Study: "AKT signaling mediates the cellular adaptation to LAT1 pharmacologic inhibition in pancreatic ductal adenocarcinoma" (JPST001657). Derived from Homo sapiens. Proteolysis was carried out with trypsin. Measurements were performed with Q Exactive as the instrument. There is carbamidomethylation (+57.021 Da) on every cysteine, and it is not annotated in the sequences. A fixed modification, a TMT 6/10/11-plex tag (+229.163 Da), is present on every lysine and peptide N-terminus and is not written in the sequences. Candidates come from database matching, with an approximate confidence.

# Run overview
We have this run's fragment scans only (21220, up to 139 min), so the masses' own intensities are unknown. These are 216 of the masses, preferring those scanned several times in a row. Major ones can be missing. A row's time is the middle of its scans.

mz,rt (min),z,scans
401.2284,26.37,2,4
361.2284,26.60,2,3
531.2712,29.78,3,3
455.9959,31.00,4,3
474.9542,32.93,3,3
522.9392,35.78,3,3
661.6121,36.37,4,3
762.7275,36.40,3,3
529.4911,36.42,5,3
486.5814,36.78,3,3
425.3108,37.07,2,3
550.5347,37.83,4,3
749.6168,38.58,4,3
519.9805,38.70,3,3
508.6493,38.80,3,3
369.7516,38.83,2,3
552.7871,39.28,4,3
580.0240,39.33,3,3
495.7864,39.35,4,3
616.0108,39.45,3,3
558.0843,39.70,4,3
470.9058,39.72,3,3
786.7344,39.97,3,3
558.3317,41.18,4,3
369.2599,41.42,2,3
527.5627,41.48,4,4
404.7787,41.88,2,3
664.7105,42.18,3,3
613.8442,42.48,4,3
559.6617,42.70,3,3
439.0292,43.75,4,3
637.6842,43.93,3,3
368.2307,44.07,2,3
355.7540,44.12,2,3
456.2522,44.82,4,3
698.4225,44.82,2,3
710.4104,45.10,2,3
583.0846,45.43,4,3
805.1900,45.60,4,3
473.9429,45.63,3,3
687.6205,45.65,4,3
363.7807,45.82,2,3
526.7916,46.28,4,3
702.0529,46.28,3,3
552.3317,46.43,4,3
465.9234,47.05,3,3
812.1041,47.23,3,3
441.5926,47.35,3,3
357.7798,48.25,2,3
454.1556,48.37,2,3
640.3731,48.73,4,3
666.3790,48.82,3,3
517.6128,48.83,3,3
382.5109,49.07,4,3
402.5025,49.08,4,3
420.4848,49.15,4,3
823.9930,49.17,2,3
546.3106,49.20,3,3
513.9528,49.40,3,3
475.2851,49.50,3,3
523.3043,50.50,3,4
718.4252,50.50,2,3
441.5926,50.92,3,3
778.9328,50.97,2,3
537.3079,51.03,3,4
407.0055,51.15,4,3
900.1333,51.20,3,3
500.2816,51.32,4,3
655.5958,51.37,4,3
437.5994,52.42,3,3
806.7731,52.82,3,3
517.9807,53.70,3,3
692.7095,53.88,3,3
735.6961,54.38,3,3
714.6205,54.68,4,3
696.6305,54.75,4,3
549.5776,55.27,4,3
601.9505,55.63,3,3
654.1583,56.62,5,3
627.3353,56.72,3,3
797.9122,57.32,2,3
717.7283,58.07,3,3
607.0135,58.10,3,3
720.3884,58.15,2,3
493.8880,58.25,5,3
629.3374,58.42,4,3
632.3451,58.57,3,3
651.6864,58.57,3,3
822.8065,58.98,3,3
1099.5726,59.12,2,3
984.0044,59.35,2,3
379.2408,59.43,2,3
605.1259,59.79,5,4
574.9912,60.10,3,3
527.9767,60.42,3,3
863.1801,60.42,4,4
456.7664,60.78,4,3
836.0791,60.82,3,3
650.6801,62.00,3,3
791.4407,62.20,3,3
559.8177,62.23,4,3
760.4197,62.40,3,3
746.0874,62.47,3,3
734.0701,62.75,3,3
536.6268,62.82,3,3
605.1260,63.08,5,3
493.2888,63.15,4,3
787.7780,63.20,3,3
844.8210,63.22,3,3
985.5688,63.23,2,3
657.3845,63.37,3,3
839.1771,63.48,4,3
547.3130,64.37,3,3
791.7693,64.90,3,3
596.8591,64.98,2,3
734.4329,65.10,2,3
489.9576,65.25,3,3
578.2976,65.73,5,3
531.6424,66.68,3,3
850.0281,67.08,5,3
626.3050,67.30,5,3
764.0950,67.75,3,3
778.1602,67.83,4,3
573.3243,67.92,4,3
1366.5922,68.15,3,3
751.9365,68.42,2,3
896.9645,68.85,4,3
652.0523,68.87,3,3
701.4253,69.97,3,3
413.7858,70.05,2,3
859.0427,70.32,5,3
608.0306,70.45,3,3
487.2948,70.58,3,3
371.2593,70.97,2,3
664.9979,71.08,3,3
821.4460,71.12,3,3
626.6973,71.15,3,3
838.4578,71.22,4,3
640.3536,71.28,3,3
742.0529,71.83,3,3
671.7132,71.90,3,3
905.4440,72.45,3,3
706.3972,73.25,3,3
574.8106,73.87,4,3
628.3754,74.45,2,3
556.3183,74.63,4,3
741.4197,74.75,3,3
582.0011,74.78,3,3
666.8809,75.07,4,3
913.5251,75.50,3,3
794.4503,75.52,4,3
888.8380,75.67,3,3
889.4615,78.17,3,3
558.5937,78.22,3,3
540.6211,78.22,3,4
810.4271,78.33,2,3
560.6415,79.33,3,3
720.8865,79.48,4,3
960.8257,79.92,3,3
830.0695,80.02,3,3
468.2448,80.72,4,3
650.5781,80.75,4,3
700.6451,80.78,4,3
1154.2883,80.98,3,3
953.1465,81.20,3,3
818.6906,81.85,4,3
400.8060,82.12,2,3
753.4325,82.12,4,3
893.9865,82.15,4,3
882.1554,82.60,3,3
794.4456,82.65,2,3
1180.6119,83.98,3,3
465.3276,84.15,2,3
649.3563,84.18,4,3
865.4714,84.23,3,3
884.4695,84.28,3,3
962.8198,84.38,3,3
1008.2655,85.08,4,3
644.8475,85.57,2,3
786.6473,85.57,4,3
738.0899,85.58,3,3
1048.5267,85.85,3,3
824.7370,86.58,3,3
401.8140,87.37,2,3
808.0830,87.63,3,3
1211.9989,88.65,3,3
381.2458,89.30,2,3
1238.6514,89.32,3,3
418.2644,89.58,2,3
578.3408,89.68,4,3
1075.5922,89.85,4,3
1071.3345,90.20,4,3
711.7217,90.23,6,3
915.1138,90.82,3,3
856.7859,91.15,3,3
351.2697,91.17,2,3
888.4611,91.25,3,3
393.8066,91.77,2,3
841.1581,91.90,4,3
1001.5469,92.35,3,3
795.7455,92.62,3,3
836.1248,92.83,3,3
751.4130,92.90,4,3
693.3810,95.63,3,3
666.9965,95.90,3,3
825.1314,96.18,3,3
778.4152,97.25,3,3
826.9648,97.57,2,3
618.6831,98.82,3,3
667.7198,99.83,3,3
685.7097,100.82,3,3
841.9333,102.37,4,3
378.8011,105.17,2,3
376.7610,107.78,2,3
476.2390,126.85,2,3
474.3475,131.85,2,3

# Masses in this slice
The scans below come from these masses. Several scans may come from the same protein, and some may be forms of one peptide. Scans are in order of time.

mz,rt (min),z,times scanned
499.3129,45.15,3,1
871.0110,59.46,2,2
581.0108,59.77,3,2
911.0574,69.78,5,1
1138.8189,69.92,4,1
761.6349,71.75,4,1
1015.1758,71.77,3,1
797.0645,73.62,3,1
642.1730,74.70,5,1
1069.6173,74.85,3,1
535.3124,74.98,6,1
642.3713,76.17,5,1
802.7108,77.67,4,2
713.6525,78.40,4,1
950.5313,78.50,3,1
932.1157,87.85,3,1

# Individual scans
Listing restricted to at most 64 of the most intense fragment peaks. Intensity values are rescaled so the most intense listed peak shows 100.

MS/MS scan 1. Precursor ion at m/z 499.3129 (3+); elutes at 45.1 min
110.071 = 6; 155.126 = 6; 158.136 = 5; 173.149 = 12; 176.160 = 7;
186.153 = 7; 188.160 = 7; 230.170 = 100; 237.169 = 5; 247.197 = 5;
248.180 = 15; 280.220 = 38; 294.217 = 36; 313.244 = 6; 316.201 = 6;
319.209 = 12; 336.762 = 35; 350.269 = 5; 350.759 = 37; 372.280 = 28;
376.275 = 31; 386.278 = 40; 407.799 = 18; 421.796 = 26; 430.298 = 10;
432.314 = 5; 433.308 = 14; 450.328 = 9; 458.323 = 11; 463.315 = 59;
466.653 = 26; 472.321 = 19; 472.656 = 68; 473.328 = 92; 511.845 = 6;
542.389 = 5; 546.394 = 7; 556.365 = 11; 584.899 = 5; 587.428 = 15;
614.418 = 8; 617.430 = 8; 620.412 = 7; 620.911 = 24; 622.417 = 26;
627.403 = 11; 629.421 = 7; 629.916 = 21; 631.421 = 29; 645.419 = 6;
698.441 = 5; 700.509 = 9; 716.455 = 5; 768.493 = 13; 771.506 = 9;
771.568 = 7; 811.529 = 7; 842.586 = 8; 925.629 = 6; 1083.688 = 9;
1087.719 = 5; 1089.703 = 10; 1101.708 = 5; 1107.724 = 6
Matched peaks:
230.170	intact tag
473.328	y2
463.315	b5-H3PO4^2
386.278	b3^2
350.759	b2^2
294.217	b1^2
376.275	y1
421.796	b4^2
466.653	precursor-H3PO4^3
587.428	b1
627.403	y4-H3PO4
556.365	y3-H3PO4
700.509	b2
842.586	b4
811.529	y6-H3PO4
511.845	b6-H3PO4^2
925.629	b5-H3PO4
698.441	y5-H3PO4
237.169	y2^2
Top hit: KLAAT(+79.97)PK (99%)
From: Histone H1.0 (H1-0, P07305)

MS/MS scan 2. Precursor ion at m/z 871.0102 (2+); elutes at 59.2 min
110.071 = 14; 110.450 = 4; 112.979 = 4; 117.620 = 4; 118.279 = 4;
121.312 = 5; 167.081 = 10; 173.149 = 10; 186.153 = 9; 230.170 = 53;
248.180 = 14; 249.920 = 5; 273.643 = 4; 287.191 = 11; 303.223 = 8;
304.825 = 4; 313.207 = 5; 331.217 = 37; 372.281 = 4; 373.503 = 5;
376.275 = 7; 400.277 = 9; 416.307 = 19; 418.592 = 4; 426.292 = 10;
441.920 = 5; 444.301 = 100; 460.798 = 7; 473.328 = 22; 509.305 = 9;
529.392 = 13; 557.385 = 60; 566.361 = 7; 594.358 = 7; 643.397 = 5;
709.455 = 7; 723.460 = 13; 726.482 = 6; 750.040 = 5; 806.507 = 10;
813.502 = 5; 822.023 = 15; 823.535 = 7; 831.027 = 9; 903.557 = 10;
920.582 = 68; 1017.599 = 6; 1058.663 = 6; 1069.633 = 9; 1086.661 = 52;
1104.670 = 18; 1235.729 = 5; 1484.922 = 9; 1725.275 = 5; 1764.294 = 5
Matched peaks:
444.301	b2
920.582	y6
557.385	b3
230.170	intact tag
1086.661	y8-H3PO4
331.217	b1
473.328	y2
416.307	a2
822.023	precursor-H3PO4^2
529.392	a3
723.460	b5-H3PO4
806.507	y5-NH3
903.557	y6-NH3
426.292	b2-H2O
303.223	a1
376.275	y1
709.455	y4-NH3
823.535	y5
460.798	y6^2
726.482	y4
Top hit: TLIPS(+79.97)PPPRPK (99%)
From: ADP-ribosylation factor-binding protein GGA3 (GGA3, Q9NZ52)

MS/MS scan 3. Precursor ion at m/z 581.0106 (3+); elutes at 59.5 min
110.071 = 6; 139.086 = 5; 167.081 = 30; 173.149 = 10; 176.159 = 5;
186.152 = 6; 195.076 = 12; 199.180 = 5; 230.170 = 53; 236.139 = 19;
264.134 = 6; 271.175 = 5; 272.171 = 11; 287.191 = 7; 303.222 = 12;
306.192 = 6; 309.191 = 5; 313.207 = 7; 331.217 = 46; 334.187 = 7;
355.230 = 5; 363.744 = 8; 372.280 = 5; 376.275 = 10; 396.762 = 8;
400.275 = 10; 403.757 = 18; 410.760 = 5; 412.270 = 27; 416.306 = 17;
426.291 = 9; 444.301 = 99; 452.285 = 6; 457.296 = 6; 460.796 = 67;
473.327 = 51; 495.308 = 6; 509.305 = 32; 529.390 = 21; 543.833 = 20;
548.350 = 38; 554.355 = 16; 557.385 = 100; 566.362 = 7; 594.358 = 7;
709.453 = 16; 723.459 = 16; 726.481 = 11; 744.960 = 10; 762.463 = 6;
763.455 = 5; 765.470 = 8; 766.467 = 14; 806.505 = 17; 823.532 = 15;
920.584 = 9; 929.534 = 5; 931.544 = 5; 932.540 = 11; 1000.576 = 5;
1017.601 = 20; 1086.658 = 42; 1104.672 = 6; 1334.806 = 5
The same neutral mass as scan 2, at another charge and at about the same time. Shared peaks include scan 2's b2, b3, y1, y2, y4, y5, y6 and y6^2.
Matched peaks:
557.385	b3
444.301	b2
460.796	y6^2
230.170	intact tag
473.327	y2
331.217	b1
1086.658	y8-H3PO4
548.350	precursor-H3PO4^3
412.270	y5^2
529.390	a3
543.833	y8-H3PO4^2
403.757	y5-NH3^2
416.306	a2
806.505	y5-NH3
723.459	b5-H3PO4
709.453	y4-NH3
823.532	y5
303.222	a1
726.481	y4
376.275	y1
920.584	y6
426.291	b2-H2O
363.744	y4^2
495.308	y7-H3PO4^2
452.285	y6-NH3^2
355.230	y4-NH3^2
Top hit: TLIPS(+79.97)PPPRPK (99%)
From: ADP-ribosylation factor-binding protein GGA3 (GGA3, Q9NZ52)

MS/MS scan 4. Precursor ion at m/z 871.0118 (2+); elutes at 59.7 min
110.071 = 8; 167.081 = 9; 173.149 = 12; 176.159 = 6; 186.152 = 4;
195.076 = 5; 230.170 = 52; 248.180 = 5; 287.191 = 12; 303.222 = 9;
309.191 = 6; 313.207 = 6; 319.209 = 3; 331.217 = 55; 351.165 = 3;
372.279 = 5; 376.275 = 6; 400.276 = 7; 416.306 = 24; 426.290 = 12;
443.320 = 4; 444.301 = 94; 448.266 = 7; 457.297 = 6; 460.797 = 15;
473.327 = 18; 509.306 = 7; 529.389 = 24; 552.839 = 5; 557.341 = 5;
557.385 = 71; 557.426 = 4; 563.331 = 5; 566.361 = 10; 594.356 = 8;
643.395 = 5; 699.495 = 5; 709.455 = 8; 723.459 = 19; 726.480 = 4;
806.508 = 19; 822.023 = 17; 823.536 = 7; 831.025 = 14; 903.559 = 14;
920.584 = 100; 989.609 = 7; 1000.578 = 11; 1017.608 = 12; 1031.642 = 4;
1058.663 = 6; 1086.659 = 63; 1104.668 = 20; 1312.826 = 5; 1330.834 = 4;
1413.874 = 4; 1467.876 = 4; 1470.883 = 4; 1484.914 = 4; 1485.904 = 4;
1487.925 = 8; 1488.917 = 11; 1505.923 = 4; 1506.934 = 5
Same neutral mass as scan 3, in a different charge state and at about the same time. Recurring here: that scan's b2, b3, y1, y2, y4, y5, y6 and y6^2.
Matched peaks:
920.584	y6
444.301	b2
557.385	b3
1086.659	y8-H3PO4
331.217	b1
230.170	intact tag
416.306	a2
529.389	a3
723.459	b5-H3PO4
806.508	y5-NH3
473.327	y2
822.023	precursor-H3PO4^2
460.797	y6^2
903.559	y6-NH3
426.290	b2-H2O
303.222	a1
709.455	y4-NH3
448.266	PPPR internal
823.536	y5
989.609	y7-H3PO4
376.275	y1
1312.826	y10-H3PO4
726.480	y4
Top hit: TLIPS(+79.97)PPPRPK (99%)
From: ADP-ribosylation factor-binding protein GGA3 (GGA3, Q9NZ52)

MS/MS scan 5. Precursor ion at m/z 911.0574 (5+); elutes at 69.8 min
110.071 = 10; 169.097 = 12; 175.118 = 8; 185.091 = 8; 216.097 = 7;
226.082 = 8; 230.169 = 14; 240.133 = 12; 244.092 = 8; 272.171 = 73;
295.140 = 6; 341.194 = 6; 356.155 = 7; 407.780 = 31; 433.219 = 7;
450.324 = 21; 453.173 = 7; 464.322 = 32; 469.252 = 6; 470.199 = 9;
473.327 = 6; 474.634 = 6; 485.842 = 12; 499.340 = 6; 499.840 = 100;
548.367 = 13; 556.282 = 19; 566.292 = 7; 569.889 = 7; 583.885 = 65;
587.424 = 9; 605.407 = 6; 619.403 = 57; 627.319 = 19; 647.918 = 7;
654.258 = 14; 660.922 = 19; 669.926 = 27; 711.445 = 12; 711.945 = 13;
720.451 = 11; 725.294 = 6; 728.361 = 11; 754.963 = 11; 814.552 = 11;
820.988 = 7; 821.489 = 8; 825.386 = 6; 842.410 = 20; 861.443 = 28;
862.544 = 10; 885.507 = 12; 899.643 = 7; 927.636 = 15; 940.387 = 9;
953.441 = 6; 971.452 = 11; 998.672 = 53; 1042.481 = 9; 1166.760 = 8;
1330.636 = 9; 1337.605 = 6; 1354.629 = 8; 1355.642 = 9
Matched peaks:
499.840	b5^2
272.171	y2
583.885	b7^2
619.403	b8^2
998.672	b5
464.322	b4^2
407.780	b3^2
669.926	b9^2
842.410	y8-H3PO4
627.319	y6-H3PO4
660.922	b9-H2O^2
556.282	y5-H3PO4
927.636	b4
230.169	intact tag
654.258	y5
548.367	b6^2
711.945	b10-H2O^2 iso1
885.507	b13^2
240.133	APA internal
169.097	AP internal
711.445	b10-H2O^2
754.963	b11-H2O^2
728.361	y7-H3PO4
814.552	b3
971.452	y9-H3PO4
720.451	b10^2
110.071	H immonium
470.199	PSGNN internal
1042.481	y10-H3PO4
1355.642	y13-H3PO4 iso1
587.424	b1
940.387	y8
226.082	NE-H2O internal
1354.629	y13-H3PO4
185.091	PS internal
821.489	b12^2 iso1
175.118	y1
244.092	NE internal
1166.760	b7
899.643	a4
216.097	TN internal
820.988	b12^2
356.155	PSGN internal
433.219	PPTH internal
469.252	y4-H3PO4
725.294	y6
341.194	y3-H3PO4
Top hit: KLNLAPAATTSNEPSGNNPPTHLSLDPTNAENTASQS(+79.97)PR (98%)
From: Death domain-associated protein 6 (DAXX, Q9UER7)

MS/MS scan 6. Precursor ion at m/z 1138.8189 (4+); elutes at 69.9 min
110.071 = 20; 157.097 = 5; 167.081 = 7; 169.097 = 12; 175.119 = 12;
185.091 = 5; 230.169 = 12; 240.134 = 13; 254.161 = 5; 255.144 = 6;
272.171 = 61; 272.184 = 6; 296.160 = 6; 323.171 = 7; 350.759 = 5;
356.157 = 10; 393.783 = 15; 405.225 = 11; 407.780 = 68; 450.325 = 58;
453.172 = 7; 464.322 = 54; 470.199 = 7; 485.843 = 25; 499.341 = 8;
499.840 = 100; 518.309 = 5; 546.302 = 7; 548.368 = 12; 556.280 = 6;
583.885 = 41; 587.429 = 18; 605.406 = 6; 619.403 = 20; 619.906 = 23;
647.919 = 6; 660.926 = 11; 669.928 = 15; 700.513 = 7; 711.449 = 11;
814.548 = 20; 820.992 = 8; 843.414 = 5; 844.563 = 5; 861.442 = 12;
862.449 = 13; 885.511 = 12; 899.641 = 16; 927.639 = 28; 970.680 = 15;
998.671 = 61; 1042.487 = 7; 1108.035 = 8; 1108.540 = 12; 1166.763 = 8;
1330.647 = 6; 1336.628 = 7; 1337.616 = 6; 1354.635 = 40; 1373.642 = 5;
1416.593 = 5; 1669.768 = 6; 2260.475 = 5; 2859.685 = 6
Matched peaks:
499.840	b5^2
407.780	b3^2
998.671	b5
272.171	y2
464.322	b4^2
583.885	b7^2
1354.635	y13-H3PO4
927.639	b4
619.906	b8^2 iso1
814.548	b3
619.403	b8^2
110.071	H immonium
587.429	b1
899.641	a4
669.928	b9^2
970.680	a5
240.134	APA internal
175.119	y1
1108.540	y21-H3PO4^2 iso1
548.368	b6^2
885.511	b13^2
230.169	intact tag
169.097	AP internal
711.449	b10-H2O^2
660.926	b9-H2O^2
356.157	PSGN internal
1166.763	b7
820.992	b12^2
1108.035	y21-H3PO4^2
700.513	b2
167.081	PS-H2O internal
1042.487	y10-H3PO4
546.302	PPTHL internal
470.199	PSGNN internal
255.144	y2-NH3
296.160	PPT internal
1669.768	y16-H3PO4
556.280	y5-H3PO4
157.097	PS-CO internal
350.759	b2^2
254.161	y2-H2O
185.091	PS internal
Top hit: KLNLAPAATTSNEPSGNNPPTHLSLDPTNAENTASQS(+79.97)PR as its M+1 isotope (80%) / KLNLAPAATTSNEPSGNNPPTHLSLDPTNAENTAS(+79.97)QSPR as its M+1 isotope (5%)
Same sequence; the site is what is uncertain.
From: Death domain-associated protein 6 (DAXX, Q9UER7)

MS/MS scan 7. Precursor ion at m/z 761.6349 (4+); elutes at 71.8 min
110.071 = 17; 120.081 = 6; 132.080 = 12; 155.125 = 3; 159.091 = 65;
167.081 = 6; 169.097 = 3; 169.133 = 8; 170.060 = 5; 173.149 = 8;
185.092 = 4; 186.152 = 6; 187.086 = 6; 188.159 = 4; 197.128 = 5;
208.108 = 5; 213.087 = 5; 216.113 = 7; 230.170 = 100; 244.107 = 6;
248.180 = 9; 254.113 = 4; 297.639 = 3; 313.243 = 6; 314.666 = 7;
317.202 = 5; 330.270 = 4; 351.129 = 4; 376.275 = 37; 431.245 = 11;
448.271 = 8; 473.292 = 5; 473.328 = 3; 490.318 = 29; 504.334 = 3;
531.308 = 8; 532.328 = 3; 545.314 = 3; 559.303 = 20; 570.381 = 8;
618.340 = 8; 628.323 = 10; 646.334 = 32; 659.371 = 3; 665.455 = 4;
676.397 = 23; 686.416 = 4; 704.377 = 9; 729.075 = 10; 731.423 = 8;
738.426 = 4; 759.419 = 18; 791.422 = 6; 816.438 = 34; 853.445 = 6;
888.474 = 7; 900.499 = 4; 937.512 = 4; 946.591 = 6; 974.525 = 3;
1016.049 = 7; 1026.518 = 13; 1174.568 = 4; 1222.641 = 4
Matched peaks:
230.170	intact tag
159.091	W immonium
376.275	y1
816.438	b6
646.334	b4
490.318	y2
676.397	y3
559.303	b3
759.419	b5
431.245	b2
628.323	b4-H2O
169.133	PV-CO internal
618.340	a4
731.423	a5
531.308	a3
888.474	y5
216.113	GW-CO internal
853.445	b12^2
244.107	GW internal
791.422	y4
213.087	PD internal
473.292	y2-NH3
317.202	b1
197.128	PV internal
1174.568	b9
185.092	PD-CO internal
532.328	SSK internal
659.371	y3-NH3
Top hit: SNQSLGWGDSSKPVSS(+79.97)PDWNK (70%) / SNQSLGWGDSSKPVS(+79.97)SPDWNK (25%)
Same sequence; the site is what is uncertain.
From: Trinucleotide repeat-containing gene 6A protein (TNRC6A, Q8NDV7)

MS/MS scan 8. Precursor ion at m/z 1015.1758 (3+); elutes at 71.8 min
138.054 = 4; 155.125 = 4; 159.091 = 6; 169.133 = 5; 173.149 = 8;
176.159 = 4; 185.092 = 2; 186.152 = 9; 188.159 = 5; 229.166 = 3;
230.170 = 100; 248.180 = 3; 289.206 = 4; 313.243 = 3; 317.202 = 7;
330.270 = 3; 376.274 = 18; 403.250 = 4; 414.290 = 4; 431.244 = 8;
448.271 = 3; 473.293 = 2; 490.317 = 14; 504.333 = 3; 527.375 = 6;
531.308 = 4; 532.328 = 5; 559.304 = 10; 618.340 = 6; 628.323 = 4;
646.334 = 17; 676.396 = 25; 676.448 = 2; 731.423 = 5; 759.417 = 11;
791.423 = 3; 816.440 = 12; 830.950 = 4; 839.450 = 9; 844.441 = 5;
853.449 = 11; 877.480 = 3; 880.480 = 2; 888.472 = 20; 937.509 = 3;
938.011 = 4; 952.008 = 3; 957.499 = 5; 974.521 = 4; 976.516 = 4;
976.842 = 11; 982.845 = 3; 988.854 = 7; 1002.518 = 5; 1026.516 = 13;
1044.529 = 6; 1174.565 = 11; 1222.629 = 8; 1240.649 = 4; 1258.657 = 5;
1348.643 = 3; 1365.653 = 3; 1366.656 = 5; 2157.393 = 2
Matched peaks:
230.170	intact tag
676.396	y3
888.472	y5
376.274	y1
646.334	b4
490.317	y2
816.440	b6
759.417	b5
853.449	b12^2
1174.565	b9
559.304	b3
431.244	b2
317.202	b1
159.091	W immonium
618.340	a4
1044.529	y7-H3PO4
731.423	a5
1002.518	b7
844.441	b12-H2O^2
957.499	y6-H3PO4
532.328	SSK internal
628.323	b4-H2O
974.521	a7
531.308	a3
403.250	a2
289.206	a1
1240.649	y9-H3PO4
791.423	y4
473.293	y2-NH3
Top hit: SNQSLGWGDSSKPVSS(+79.97)PDWNK (90%)
From: Trinucleotide repeat-containing gene 6A protein (TNRC6A, Q8NDV7)

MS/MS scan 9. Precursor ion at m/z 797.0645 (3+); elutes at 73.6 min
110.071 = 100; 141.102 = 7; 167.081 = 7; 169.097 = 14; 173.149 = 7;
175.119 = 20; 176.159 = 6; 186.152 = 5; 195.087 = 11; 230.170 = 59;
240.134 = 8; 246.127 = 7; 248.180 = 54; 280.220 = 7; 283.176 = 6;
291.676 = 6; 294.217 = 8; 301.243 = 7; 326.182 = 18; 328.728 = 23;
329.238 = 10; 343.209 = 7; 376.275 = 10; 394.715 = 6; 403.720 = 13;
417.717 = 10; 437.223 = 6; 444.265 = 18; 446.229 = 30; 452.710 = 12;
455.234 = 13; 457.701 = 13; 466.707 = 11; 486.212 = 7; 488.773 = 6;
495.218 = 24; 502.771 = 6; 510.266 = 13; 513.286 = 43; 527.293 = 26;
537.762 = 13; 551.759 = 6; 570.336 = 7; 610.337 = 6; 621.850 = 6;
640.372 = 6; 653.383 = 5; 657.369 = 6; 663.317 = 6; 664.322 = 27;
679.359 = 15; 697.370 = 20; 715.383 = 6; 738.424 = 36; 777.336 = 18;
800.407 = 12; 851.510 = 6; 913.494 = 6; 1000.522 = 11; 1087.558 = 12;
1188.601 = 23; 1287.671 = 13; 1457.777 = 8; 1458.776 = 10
Matched peaks:
110.071	H immonium
230.170	intact tag
513.286	b3-H3PO4
446.229	b7-H3PO4^2
527.293	y5
495.218	b7^2
1188.601	y11
175.119	y1
697.370	b5-H3PO4
444.265	b2
326.182	y3-NH3
777.336	b5-H2O
169.097	PA internal
457.701	b6-H2O^2
1287.671	y12
510.266	y5-NH3
1087.558	y10
800.407	y7
195.087	HG internal
1000.522	y9
466.707	b6^2
417.717	b6-H3PO4^2
1458.776	y14 iso1
329.238	b1
1457.777	y14
141.102	PA-CO internal
343.209	y3
486.212	b7-H2O^2
301.243	a1
551.759	b8^2
640.372	y6
610.337	b4-H3PO4
913.494	y8
502.771	b8-H3PO4^2
Top hit: VDS(+79.97)PSHGLVTSSLCIPSPAR (99%)
From: Death domain-associated protein 6 (DAXX, Q9UER7)

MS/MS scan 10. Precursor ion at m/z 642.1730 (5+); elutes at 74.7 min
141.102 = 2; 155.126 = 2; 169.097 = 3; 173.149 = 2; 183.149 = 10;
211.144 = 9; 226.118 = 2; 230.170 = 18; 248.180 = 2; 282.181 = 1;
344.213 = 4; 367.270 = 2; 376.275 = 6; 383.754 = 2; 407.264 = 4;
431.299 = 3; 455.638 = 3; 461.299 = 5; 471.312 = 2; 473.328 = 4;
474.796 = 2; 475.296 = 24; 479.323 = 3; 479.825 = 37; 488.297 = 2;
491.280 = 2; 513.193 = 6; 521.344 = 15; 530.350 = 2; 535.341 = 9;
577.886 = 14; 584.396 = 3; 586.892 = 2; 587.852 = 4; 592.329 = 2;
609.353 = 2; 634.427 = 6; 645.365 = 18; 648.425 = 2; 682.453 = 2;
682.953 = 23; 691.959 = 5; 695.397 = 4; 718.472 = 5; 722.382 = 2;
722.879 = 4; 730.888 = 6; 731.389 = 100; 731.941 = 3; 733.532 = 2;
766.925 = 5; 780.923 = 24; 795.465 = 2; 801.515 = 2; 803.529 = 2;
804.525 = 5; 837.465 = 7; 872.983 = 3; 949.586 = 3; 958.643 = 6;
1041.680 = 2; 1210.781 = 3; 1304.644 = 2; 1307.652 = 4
Matched peaks:
731.389	b9^2
479.825	y4^2
475.296	b4^2
780.923	b10^2
682.953	y8-H3PO4^2
230.170	intact tag
645.365	b7^2
521.344	y5-H3PO4^2
577.886	y6-H3PO4^2
183.149	PL-CO internal
211.144	PL internal
837.465	b11^2
376.275	y1
634.427	y7-H3PO4^2
958.643	y4
513.193	PQDGD internal
718.472	y9-H3PO4^2
587.852	b6^2
722.879	b9-NH3^2
344.213	b1
872.983	b12^2
731.941	y8^2
431.299	y3^2
169.097	AP internal
949.586	b4
491.280	b2
592.329	b3
226.118	PQ internal
722.382	b9-H2O^2
1041.680	y5-H3PO4
488.297	y8^3
141.102	AP-CO internal
733.532	y2
367.270	y2^2
471.312	y4-NH3^2
282.181	IAP internal
Top hit: NFTKPQDGDVIAPLIT(+79.97)PQKK (99%)
From: Deoxynucleoside triphosphate triphosphohydrolase SAMHD1 (SAMHD1, Q9Y3Z3)

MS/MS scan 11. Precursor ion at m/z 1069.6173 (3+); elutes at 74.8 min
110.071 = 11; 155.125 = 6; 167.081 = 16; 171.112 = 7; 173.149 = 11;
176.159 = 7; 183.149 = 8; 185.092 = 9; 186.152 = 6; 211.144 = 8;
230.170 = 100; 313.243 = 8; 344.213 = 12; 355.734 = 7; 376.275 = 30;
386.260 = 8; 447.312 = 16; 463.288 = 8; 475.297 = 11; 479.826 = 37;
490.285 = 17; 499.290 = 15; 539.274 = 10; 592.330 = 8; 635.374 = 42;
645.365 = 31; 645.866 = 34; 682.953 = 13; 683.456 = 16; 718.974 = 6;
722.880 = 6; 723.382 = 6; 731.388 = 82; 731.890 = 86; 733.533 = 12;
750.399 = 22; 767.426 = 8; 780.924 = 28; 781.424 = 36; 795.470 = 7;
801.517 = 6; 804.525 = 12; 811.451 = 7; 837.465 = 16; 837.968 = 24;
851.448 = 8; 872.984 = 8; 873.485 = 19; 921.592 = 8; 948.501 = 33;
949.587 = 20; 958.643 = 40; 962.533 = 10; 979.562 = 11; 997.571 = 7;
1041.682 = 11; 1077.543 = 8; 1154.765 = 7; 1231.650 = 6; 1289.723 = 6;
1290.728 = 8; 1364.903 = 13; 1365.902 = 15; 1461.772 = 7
Same neutral mass as scan 10, at another charge and at about the same time. Recurring here: scan 10's b9^2, b10^2, b11^2, b12^2, y1, y2, y4 and y4^2.
Matched peaks:
230.170	intact tag
731.890	b9^2 iso1
731.388	b9^2
958.643	y4
479.826	y4^2
781.424	b10^2 iso1
645.866	b7^2 iso1
645.365	b7^2
376.275	y1
780.924	b10^2
837.968	b11^2 iso1
949.587	b4
683.456	y8-H3PO4^2 iso1
837.465	b11^2
1365.902	y8-H3PO4 iso1
682.953	y8-H3PO4^2
1364.903	y8-H3PO4
733.533	y2
344.213	b1
475.297	b4^2
1041.682	y5-H3PO4
463.288	a2
921.592	a4
592.330	b3
872.984	b12^2
1290.728	b7 iso1
1461.772	b9
1154.765	y6-H3PO4
1289.723	b7
723.382	b9-NH3^2 iso1
722.880	b9-NH3^2
Top hit: NFTKPQDGDVIAPLIT(+79.97)PQKK (99%)
From: Deoxynucleoside triphosphate triphosphohydrolase SAMHD1 (SAMHD1, Q9Y3Z3)

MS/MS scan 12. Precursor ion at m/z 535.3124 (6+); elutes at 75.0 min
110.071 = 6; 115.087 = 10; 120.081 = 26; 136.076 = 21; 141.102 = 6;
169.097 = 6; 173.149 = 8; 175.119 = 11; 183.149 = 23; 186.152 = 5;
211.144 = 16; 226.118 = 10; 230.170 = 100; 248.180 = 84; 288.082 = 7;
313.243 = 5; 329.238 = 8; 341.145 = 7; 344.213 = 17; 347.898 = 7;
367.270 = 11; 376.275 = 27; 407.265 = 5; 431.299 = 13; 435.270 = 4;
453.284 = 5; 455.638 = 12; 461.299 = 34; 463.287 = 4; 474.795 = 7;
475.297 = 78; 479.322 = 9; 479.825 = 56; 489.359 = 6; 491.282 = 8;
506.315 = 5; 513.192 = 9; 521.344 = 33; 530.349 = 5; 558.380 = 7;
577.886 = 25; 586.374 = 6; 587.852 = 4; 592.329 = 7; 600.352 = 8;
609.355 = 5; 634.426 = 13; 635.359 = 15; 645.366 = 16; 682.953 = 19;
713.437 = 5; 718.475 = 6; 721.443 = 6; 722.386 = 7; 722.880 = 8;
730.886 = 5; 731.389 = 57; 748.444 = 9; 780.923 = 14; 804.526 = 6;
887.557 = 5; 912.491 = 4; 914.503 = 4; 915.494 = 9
The same neutral mass as scan 11, at another charge and at about the same time. Shared peaks include scan 11's b1, b3, b4^2, b7^2, b9^2, b10^2, y1 and y4^2.
Matched peaks:
230.170	intact tag
475.297	b4^2
731.389	b9^2
479.825	y4^2
521.344	y5-H3PO4^2
376.275	y1
120.081	F immonium
577.886	y6-H3PO4^2
183.149	PL-CO internal
682.953	y8-H3PO4^2
344.213	b1
211.144	PL internal
645.366	b7^2
780.923	b10^2
634.426	y7-H3PO4^2
431.299	y3^2
367.270	y2^2
226.118	PQ internal
513.192	PQDGD internal
491.282	b2
722.880	b9-NH3^2
341.145	PQD internal
288.082	DGD internal
592.329	b3
722.386	b9-H2O^2
141.102	AP-CO internal
718.475	y9-H3PO4^2
169.097	AP internal
463.287	a2
587.852	b6^2
Top hit: NFTKPQDGDVIAPLIT(+79.97)PQKK (99%)
From: Deoxynucleoside triphosphate triphosphohydrolase SAMHD1 (SAMHD1, Q9Y3Z3)

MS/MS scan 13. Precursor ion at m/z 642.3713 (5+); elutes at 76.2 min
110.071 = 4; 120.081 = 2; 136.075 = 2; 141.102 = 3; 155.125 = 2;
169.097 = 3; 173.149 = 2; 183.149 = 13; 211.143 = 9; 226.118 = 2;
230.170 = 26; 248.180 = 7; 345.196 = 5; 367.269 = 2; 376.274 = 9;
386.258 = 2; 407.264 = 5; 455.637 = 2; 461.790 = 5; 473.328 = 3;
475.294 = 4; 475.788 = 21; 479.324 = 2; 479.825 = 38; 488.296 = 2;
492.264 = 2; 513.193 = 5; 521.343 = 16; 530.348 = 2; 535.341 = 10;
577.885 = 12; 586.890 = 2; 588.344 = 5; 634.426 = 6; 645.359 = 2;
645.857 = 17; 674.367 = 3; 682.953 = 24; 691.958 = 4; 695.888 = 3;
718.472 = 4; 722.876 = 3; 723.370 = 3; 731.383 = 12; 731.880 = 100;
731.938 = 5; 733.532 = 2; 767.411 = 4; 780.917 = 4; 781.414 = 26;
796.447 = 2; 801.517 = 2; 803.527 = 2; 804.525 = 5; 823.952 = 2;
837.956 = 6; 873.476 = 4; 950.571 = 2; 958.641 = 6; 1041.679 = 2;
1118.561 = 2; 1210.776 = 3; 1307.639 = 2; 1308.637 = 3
Relative to scan 12, the neutral mass is about 0.99 Da heavier. Shared peaks include that scan's y1, y2^2 and y4^2. Shifted by that mass, divided by the ion's charge: scan 12's b1 to 345.196, b2 to 492.264, b4^2 to 475.788, b6^2 to 588.344, b7^2 to 645.857.
Matched peaks:
731.880	b9^2
479.825	y4^2
781.414	b10^2
230.170	intact tag
682.953	y8-H3PO4^2
475.788	b4^2
645.857	b7^2
521.343	y5-H3PO4^2
183.149	PL-CO internal
577.885	y6-H3PO4^2
211.143	PL internal
376.274	y1
958.641	y4
837.956	b11^2
634.426	y7-H3PO4^2
513.193	PQDGD internal
731.938	y8^2
345.196	b1
588.344	b6^2
718.472	y9-H3PO4^2
873.476	b12^2
169.097	AP internal
674.367	b8^2
723.370	b9-NH3^2
141.102	AP-CO internal
722.876	b9-H2O^2
1041.679	y5-H3PO4
367.269	y2^2
226.118	PQ internal
733.532	y2
120.081	F immonium
492.264	b2
488.296	y8^3
950.571	b4
Top hit: N(+0.98)FTKPQDGDVIAPLIT(+79.97)PQKK (90%)
From: Deoxynucleoside triphosphate triphosphohydrolase SAMHD1 (SAMHD1, Q9Y3Z3)

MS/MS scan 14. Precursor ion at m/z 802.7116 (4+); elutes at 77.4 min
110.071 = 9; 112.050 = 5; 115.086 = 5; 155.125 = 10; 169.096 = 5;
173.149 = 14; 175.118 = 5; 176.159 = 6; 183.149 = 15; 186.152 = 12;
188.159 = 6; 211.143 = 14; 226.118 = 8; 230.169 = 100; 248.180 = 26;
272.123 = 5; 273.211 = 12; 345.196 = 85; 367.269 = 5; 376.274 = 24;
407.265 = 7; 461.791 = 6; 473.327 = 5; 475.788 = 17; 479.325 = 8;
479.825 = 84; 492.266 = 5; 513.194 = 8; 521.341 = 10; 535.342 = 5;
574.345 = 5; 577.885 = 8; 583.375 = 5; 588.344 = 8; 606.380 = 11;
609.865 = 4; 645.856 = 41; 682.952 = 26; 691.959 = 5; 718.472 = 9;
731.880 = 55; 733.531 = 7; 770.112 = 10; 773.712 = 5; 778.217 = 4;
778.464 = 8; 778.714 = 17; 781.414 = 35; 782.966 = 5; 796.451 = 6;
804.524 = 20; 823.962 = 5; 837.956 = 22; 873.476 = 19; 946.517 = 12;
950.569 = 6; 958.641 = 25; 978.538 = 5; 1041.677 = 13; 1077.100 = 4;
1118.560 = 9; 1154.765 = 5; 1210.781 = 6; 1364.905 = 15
Matched peaks:
230.169	intact tag
479.825	y4^2
682.952	y8-H3PO4^2
958.641	y4
376.274	y1
1364.905	y8-H3PO4
1041.677	y5-H3PO4
606.380	FTK internal
521.341	y5-H3PO4^2
718.472	y9-H3PO4^2
513.194	PQDGD internal
577.885	y6-H3PO4^2
733.531	y2
583.375	KPQ internal
272.123	GDV internal
367.269	y2^2
1154.765	y6-H3PO4
Top hit: NFTKPQDGDVIAPLIT(+79.97)PQKK as its M+1 isotope (60%)
From: Deoxynucleoside triphosphate triphosphohydrolase SAMHD1 (SAMHD1, Q9Y3Z3), if the peptide is right

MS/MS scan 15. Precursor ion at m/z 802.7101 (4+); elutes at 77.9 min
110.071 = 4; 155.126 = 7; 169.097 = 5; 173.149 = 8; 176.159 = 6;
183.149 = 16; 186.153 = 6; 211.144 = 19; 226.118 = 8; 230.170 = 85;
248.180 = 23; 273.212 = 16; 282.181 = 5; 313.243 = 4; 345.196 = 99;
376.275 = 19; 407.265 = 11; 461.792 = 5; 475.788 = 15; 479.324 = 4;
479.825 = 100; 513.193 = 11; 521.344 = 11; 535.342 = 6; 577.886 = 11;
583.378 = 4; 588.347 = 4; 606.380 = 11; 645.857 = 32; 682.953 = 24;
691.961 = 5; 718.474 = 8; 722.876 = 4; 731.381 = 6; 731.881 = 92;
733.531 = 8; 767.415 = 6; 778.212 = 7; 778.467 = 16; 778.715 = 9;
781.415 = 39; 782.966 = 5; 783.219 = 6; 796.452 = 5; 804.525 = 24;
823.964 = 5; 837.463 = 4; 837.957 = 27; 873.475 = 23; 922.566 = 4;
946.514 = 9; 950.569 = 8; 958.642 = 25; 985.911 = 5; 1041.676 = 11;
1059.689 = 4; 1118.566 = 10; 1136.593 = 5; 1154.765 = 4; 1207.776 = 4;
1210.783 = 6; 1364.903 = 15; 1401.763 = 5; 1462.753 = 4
Matched peaks:
479.825	y4^2
230.170	intact tag
958.642	y4
682.953	y8-H3PO4^2
376.275	y1
1364.903	y8-H3PO4
513.193	PQDGD internal
577.886	y6-H3PO4^2
606.380	FTK internal
1041.676	y5-H3PO4
521.344	y5-H3PO4^2
718.474	y9-H3PO4^2
733.531	y2
282.181	IAP internal
1154.765	y6-H3PO4
722.876	b9-NH3^2
837.463	b11^2
583.378	KPQ internal
Top hit: NFTKPQDGDVIAPLIT(+79.97)PQKK as its M+1 isotope (80%)
From: Deoxynucleoside triphosphate triphosphohydrolase SAMHD1 (SAMHD1, Q9Y3Z3), if the peptide is right

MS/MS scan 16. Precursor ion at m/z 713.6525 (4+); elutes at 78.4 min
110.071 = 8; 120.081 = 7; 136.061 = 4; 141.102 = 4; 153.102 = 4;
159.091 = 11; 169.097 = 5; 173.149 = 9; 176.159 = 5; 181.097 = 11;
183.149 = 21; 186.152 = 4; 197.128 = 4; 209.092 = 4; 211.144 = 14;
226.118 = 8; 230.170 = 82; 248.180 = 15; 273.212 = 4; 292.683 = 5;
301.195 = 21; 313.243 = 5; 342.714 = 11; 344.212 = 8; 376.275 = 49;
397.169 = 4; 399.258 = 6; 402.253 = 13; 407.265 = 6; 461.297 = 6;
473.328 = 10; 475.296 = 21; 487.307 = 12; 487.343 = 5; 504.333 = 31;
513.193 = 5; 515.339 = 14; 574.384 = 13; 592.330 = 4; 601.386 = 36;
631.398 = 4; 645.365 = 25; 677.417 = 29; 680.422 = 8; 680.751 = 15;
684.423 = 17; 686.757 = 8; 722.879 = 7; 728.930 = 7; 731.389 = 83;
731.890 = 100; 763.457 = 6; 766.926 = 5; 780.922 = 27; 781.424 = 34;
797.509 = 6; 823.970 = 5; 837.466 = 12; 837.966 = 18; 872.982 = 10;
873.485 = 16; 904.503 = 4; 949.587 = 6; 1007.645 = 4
Matched peaks:
731.890	b9^2 iso1
731.389	b9^2
230.170	intact tag
376.275	y1
601.386	y3
781.424	b10^2 iso1
504.333	y2
780.922	b10^2
645.365	b7^2
301.195	y3^2
475.296	b4^2
183.149	PL-CO internal
837.966	b11^2 iso1
684.423	y4-H3PO4
873.485	b12^2 iso1
211.144	PL internal
837.466	b11^2
487.307	y2-NH3
342.714	y4-H3PO4^2
872.982	b12^2
226.118	PQ internal
344.212	b1
722.879	b9-NH3^2
120.081	F immonium
949.587	b4
399.258	y5-H3PO4^2
797.509	y5-H3PO4
292.683	y3-NH3^2
513.193	PQDGD internal
169.097	AP internal
141.102	AP-CO internal
592.330	b3
1007.645	y7-H3PO4
Top hit: NFTKPQDGDVIAPLIT(+79.97)PQK as its M+2 isotope (99%)
From: Deoxynucleoside triphosphate triphosphohydrolase SAMHD1 (SAMHD1, Q9Y3Z3)

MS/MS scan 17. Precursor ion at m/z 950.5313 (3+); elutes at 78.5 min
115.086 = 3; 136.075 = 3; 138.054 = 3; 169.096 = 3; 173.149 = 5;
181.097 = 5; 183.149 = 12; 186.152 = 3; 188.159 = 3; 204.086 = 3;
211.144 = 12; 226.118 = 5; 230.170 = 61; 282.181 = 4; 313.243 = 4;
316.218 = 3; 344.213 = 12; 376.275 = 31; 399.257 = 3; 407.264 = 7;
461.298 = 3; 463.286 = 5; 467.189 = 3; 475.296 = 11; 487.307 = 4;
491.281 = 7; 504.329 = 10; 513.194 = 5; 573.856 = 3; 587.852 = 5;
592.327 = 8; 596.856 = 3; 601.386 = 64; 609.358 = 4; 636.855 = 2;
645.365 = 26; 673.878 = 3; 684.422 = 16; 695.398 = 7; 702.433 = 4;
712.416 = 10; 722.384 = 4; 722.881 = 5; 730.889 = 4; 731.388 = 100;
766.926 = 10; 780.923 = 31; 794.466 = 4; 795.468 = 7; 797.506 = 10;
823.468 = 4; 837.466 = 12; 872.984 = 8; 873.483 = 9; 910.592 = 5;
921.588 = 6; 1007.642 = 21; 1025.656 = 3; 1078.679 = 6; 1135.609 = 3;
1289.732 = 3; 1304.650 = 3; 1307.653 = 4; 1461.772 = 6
Against scan 10, the neutral mass is about 357.26 Da lighter. Recurring here: scan 10's b4^2, b6^2, b7^2, b9^2, b10^2, b11^2, b12^2 and y1. Moved by the same mass: scan 10's y4 to 601.386 (y3 here).
Matched peaks:
731.388	b9^2
601.386	y3
230.170	intact tag
376.275	y1
780.923	b10^2
645.365	b7^2
1007.642	y7-H3PO4
684.422	y4-H3PO4
211.144	PL internal
183.149	PL-CO internal
837.466	b11^2
344.213	b1
475.296	b4^2
504.329	y2
797.506	y5-H3PO4
873.483	b12^2 iso1
872.984	b12^2
592.327	b3
491.281	b2
1461.772	b9
1078.679	y8-H3PO4
226.118	PQ internal
513.194	PQDGD internal
722.881	b9-NH3^2
463.286	a2
910.592	y6-H3PO4
587.852	b6^2
282.181	IAP internal
722.384	b9-H2O^2
487.307	y2-NH3
316.218	a1
1289.732	b7
399.257	y5-H3PO4^2
169.096	AP internal
673.878	b8^2
636.855	b7-NH3^2
Top hit: NFTKPQDGDVIAPLIT(+79.97)PQK (99%)
From: Deoxynucleoside triphosphate triphosphohydrolase SAMHD1 (SAMHD1, Q9Y3Z3)

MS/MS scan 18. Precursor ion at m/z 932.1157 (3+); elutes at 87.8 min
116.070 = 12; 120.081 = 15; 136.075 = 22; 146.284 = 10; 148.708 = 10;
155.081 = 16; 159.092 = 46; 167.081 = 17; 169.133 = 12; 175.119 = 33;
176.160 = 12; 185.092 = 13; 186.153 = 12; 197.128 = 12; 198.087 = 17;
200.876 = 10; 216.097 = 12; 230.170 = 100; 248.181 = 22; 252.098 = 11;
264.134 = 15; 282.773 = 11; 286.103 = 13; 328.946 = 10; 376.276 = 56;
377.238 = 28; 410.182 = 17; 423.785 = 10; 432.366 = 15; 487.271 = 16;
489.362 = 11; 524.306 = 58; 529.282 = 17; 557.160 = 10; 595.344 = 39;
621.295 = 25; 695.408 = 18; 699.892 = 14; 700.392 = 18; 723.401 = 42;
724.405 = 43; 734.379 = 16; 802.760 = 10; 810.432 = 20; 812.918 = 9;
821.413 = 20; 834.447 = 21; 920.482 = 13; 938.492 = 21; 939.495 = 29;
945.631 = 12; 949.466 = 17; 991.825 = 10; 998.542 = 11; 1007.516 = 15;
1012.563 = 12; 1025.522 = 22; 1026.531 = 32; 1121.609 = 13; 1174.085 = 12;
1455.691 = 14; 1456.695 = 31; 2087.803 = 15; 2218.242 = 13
Matched peaks:
230.170	intact tag
524.306	b2
159.092	W immonium
724.405	b4 iso1
723.401	b4
595.344	b3
175.119	y1
1026.531	b7 iso1
1456.695	y14-H3PO4 iso1
939.495	b6 iso1
377.238	b1
621.295	y6
1025.522	b7
938.492	b6
810.432	b5
821.413	y8
695.408	a4
949.466	y9
734.379	y7
1007.516	b7-H2O
120.081	F immonium
1455.691	y14-H3PO4
920.482	b6-H2O
Top hit: FFAQSQSLTPS(+79.97)PGWQSLGSSQSR as its M+2 isotope (50%) / FFAQSQSLT(+79.97)PSPGWQSLGSSQSR as its M+2 isotope (45%)
Same sequence; the site is what is uncertain.
From: Trinucleotide repeat-containing gene 6A protein (TNRC6A, Q8NDV7)

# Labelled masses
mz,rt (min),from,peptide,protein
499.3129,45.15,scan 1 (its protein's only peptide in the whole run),KLAAT(+79.97)PK,H1-0 (rests on one peptide)
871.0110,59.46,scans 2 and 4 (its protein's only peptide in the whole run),TLIPS(+79.97)PPPRPK,GGA3 (rests on one peptide)
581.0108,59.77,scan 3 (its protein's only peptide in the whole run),TLIPS(+79.97)PPPRPK,GGA3 (rests on one peptide)
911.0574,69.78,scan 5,KLNLAPAATTSNEPSGNNPPTHLSLDPTNAENTASQS(+79.97)PR,DAXX
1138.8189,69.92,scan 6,KLNLAPAATTSNEPSGNNPPTHLSLDPTNAENTASQS(+79.97)PR as its M+1 isotope (site uncertain),DAXX
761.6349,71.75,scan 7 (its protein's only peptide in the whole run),SNQSLGWGDSSKPVSS(+79.97)PDWNK (site uncertain),TNRC6A (rests on one peptide)
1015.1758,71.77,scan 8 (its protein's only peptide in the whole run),SNQSLGWGDSSKPVSS(+79.97)PDWNK,TNRC6A (rests on one peptide)
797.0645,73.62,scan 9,VDS(+79.97)PSHGLVTSSLCIPSPAR,DAXX
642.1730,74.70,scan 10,NFTKPQDGDVIAPLIT(+79.97)PQKK,SAMHD1
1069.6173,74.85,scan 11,NFTKPQDGDVIAPLIT(+79.97)PQKK,SAMHD1
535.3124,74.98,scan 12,NFTKPQDGDVIAPLIT(+79.97)PQKK,SAMHD1
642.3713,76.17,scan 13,N(+0.98)FTKPQDGDVIAPLIT(+79.97)PQKK,SAMHD1
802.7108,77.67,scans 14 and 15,NFTKPQDGDVIAPLIT(+79.97)PQKK as its M+1 isotope (uncertain),"SAMHD1, if the peptide is right"
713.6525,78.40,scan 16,NFTKPQDGDVIAPLIT(+79.97)PQK as its M+2 isotope,SAMHD1
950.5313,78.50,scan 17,NFTKPQDGDVIAPLIT(+79.97)PQK,SAMHD1
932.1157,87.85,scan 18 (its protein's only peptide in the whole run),FFAQSQSLTPS(+79.97)PGWQSLGSSQSR as its M+2 isotope (site uncertain),TNRC6A (rests on one peptide)

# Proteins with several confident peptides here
- Scans 5, 6 and 9: 2 peptides of Death domain-associated protein 6 (DAXX, Q9UER7). These scans cover residues 142-180 and 686-705 of its 740 residues.
- Scans 7, 8 and 18: 2 peptides of Trinucleotide repeat-containing gene 6A protein (TNRC6A, Q8NDV7). These scans cover residues 928-948 and 1859-1881 of its 1962 residues.
- Scans 10, 11, 12, 13, 16 and 17: 2 peptides of Deoxynucleoside triphosphate triphosphohydrolase SAMHD1 (SAMHD1, Q9Y3Z3). These scans cover residues 577-596 of its 626 residues. Scans 14 and 15 may belong here too.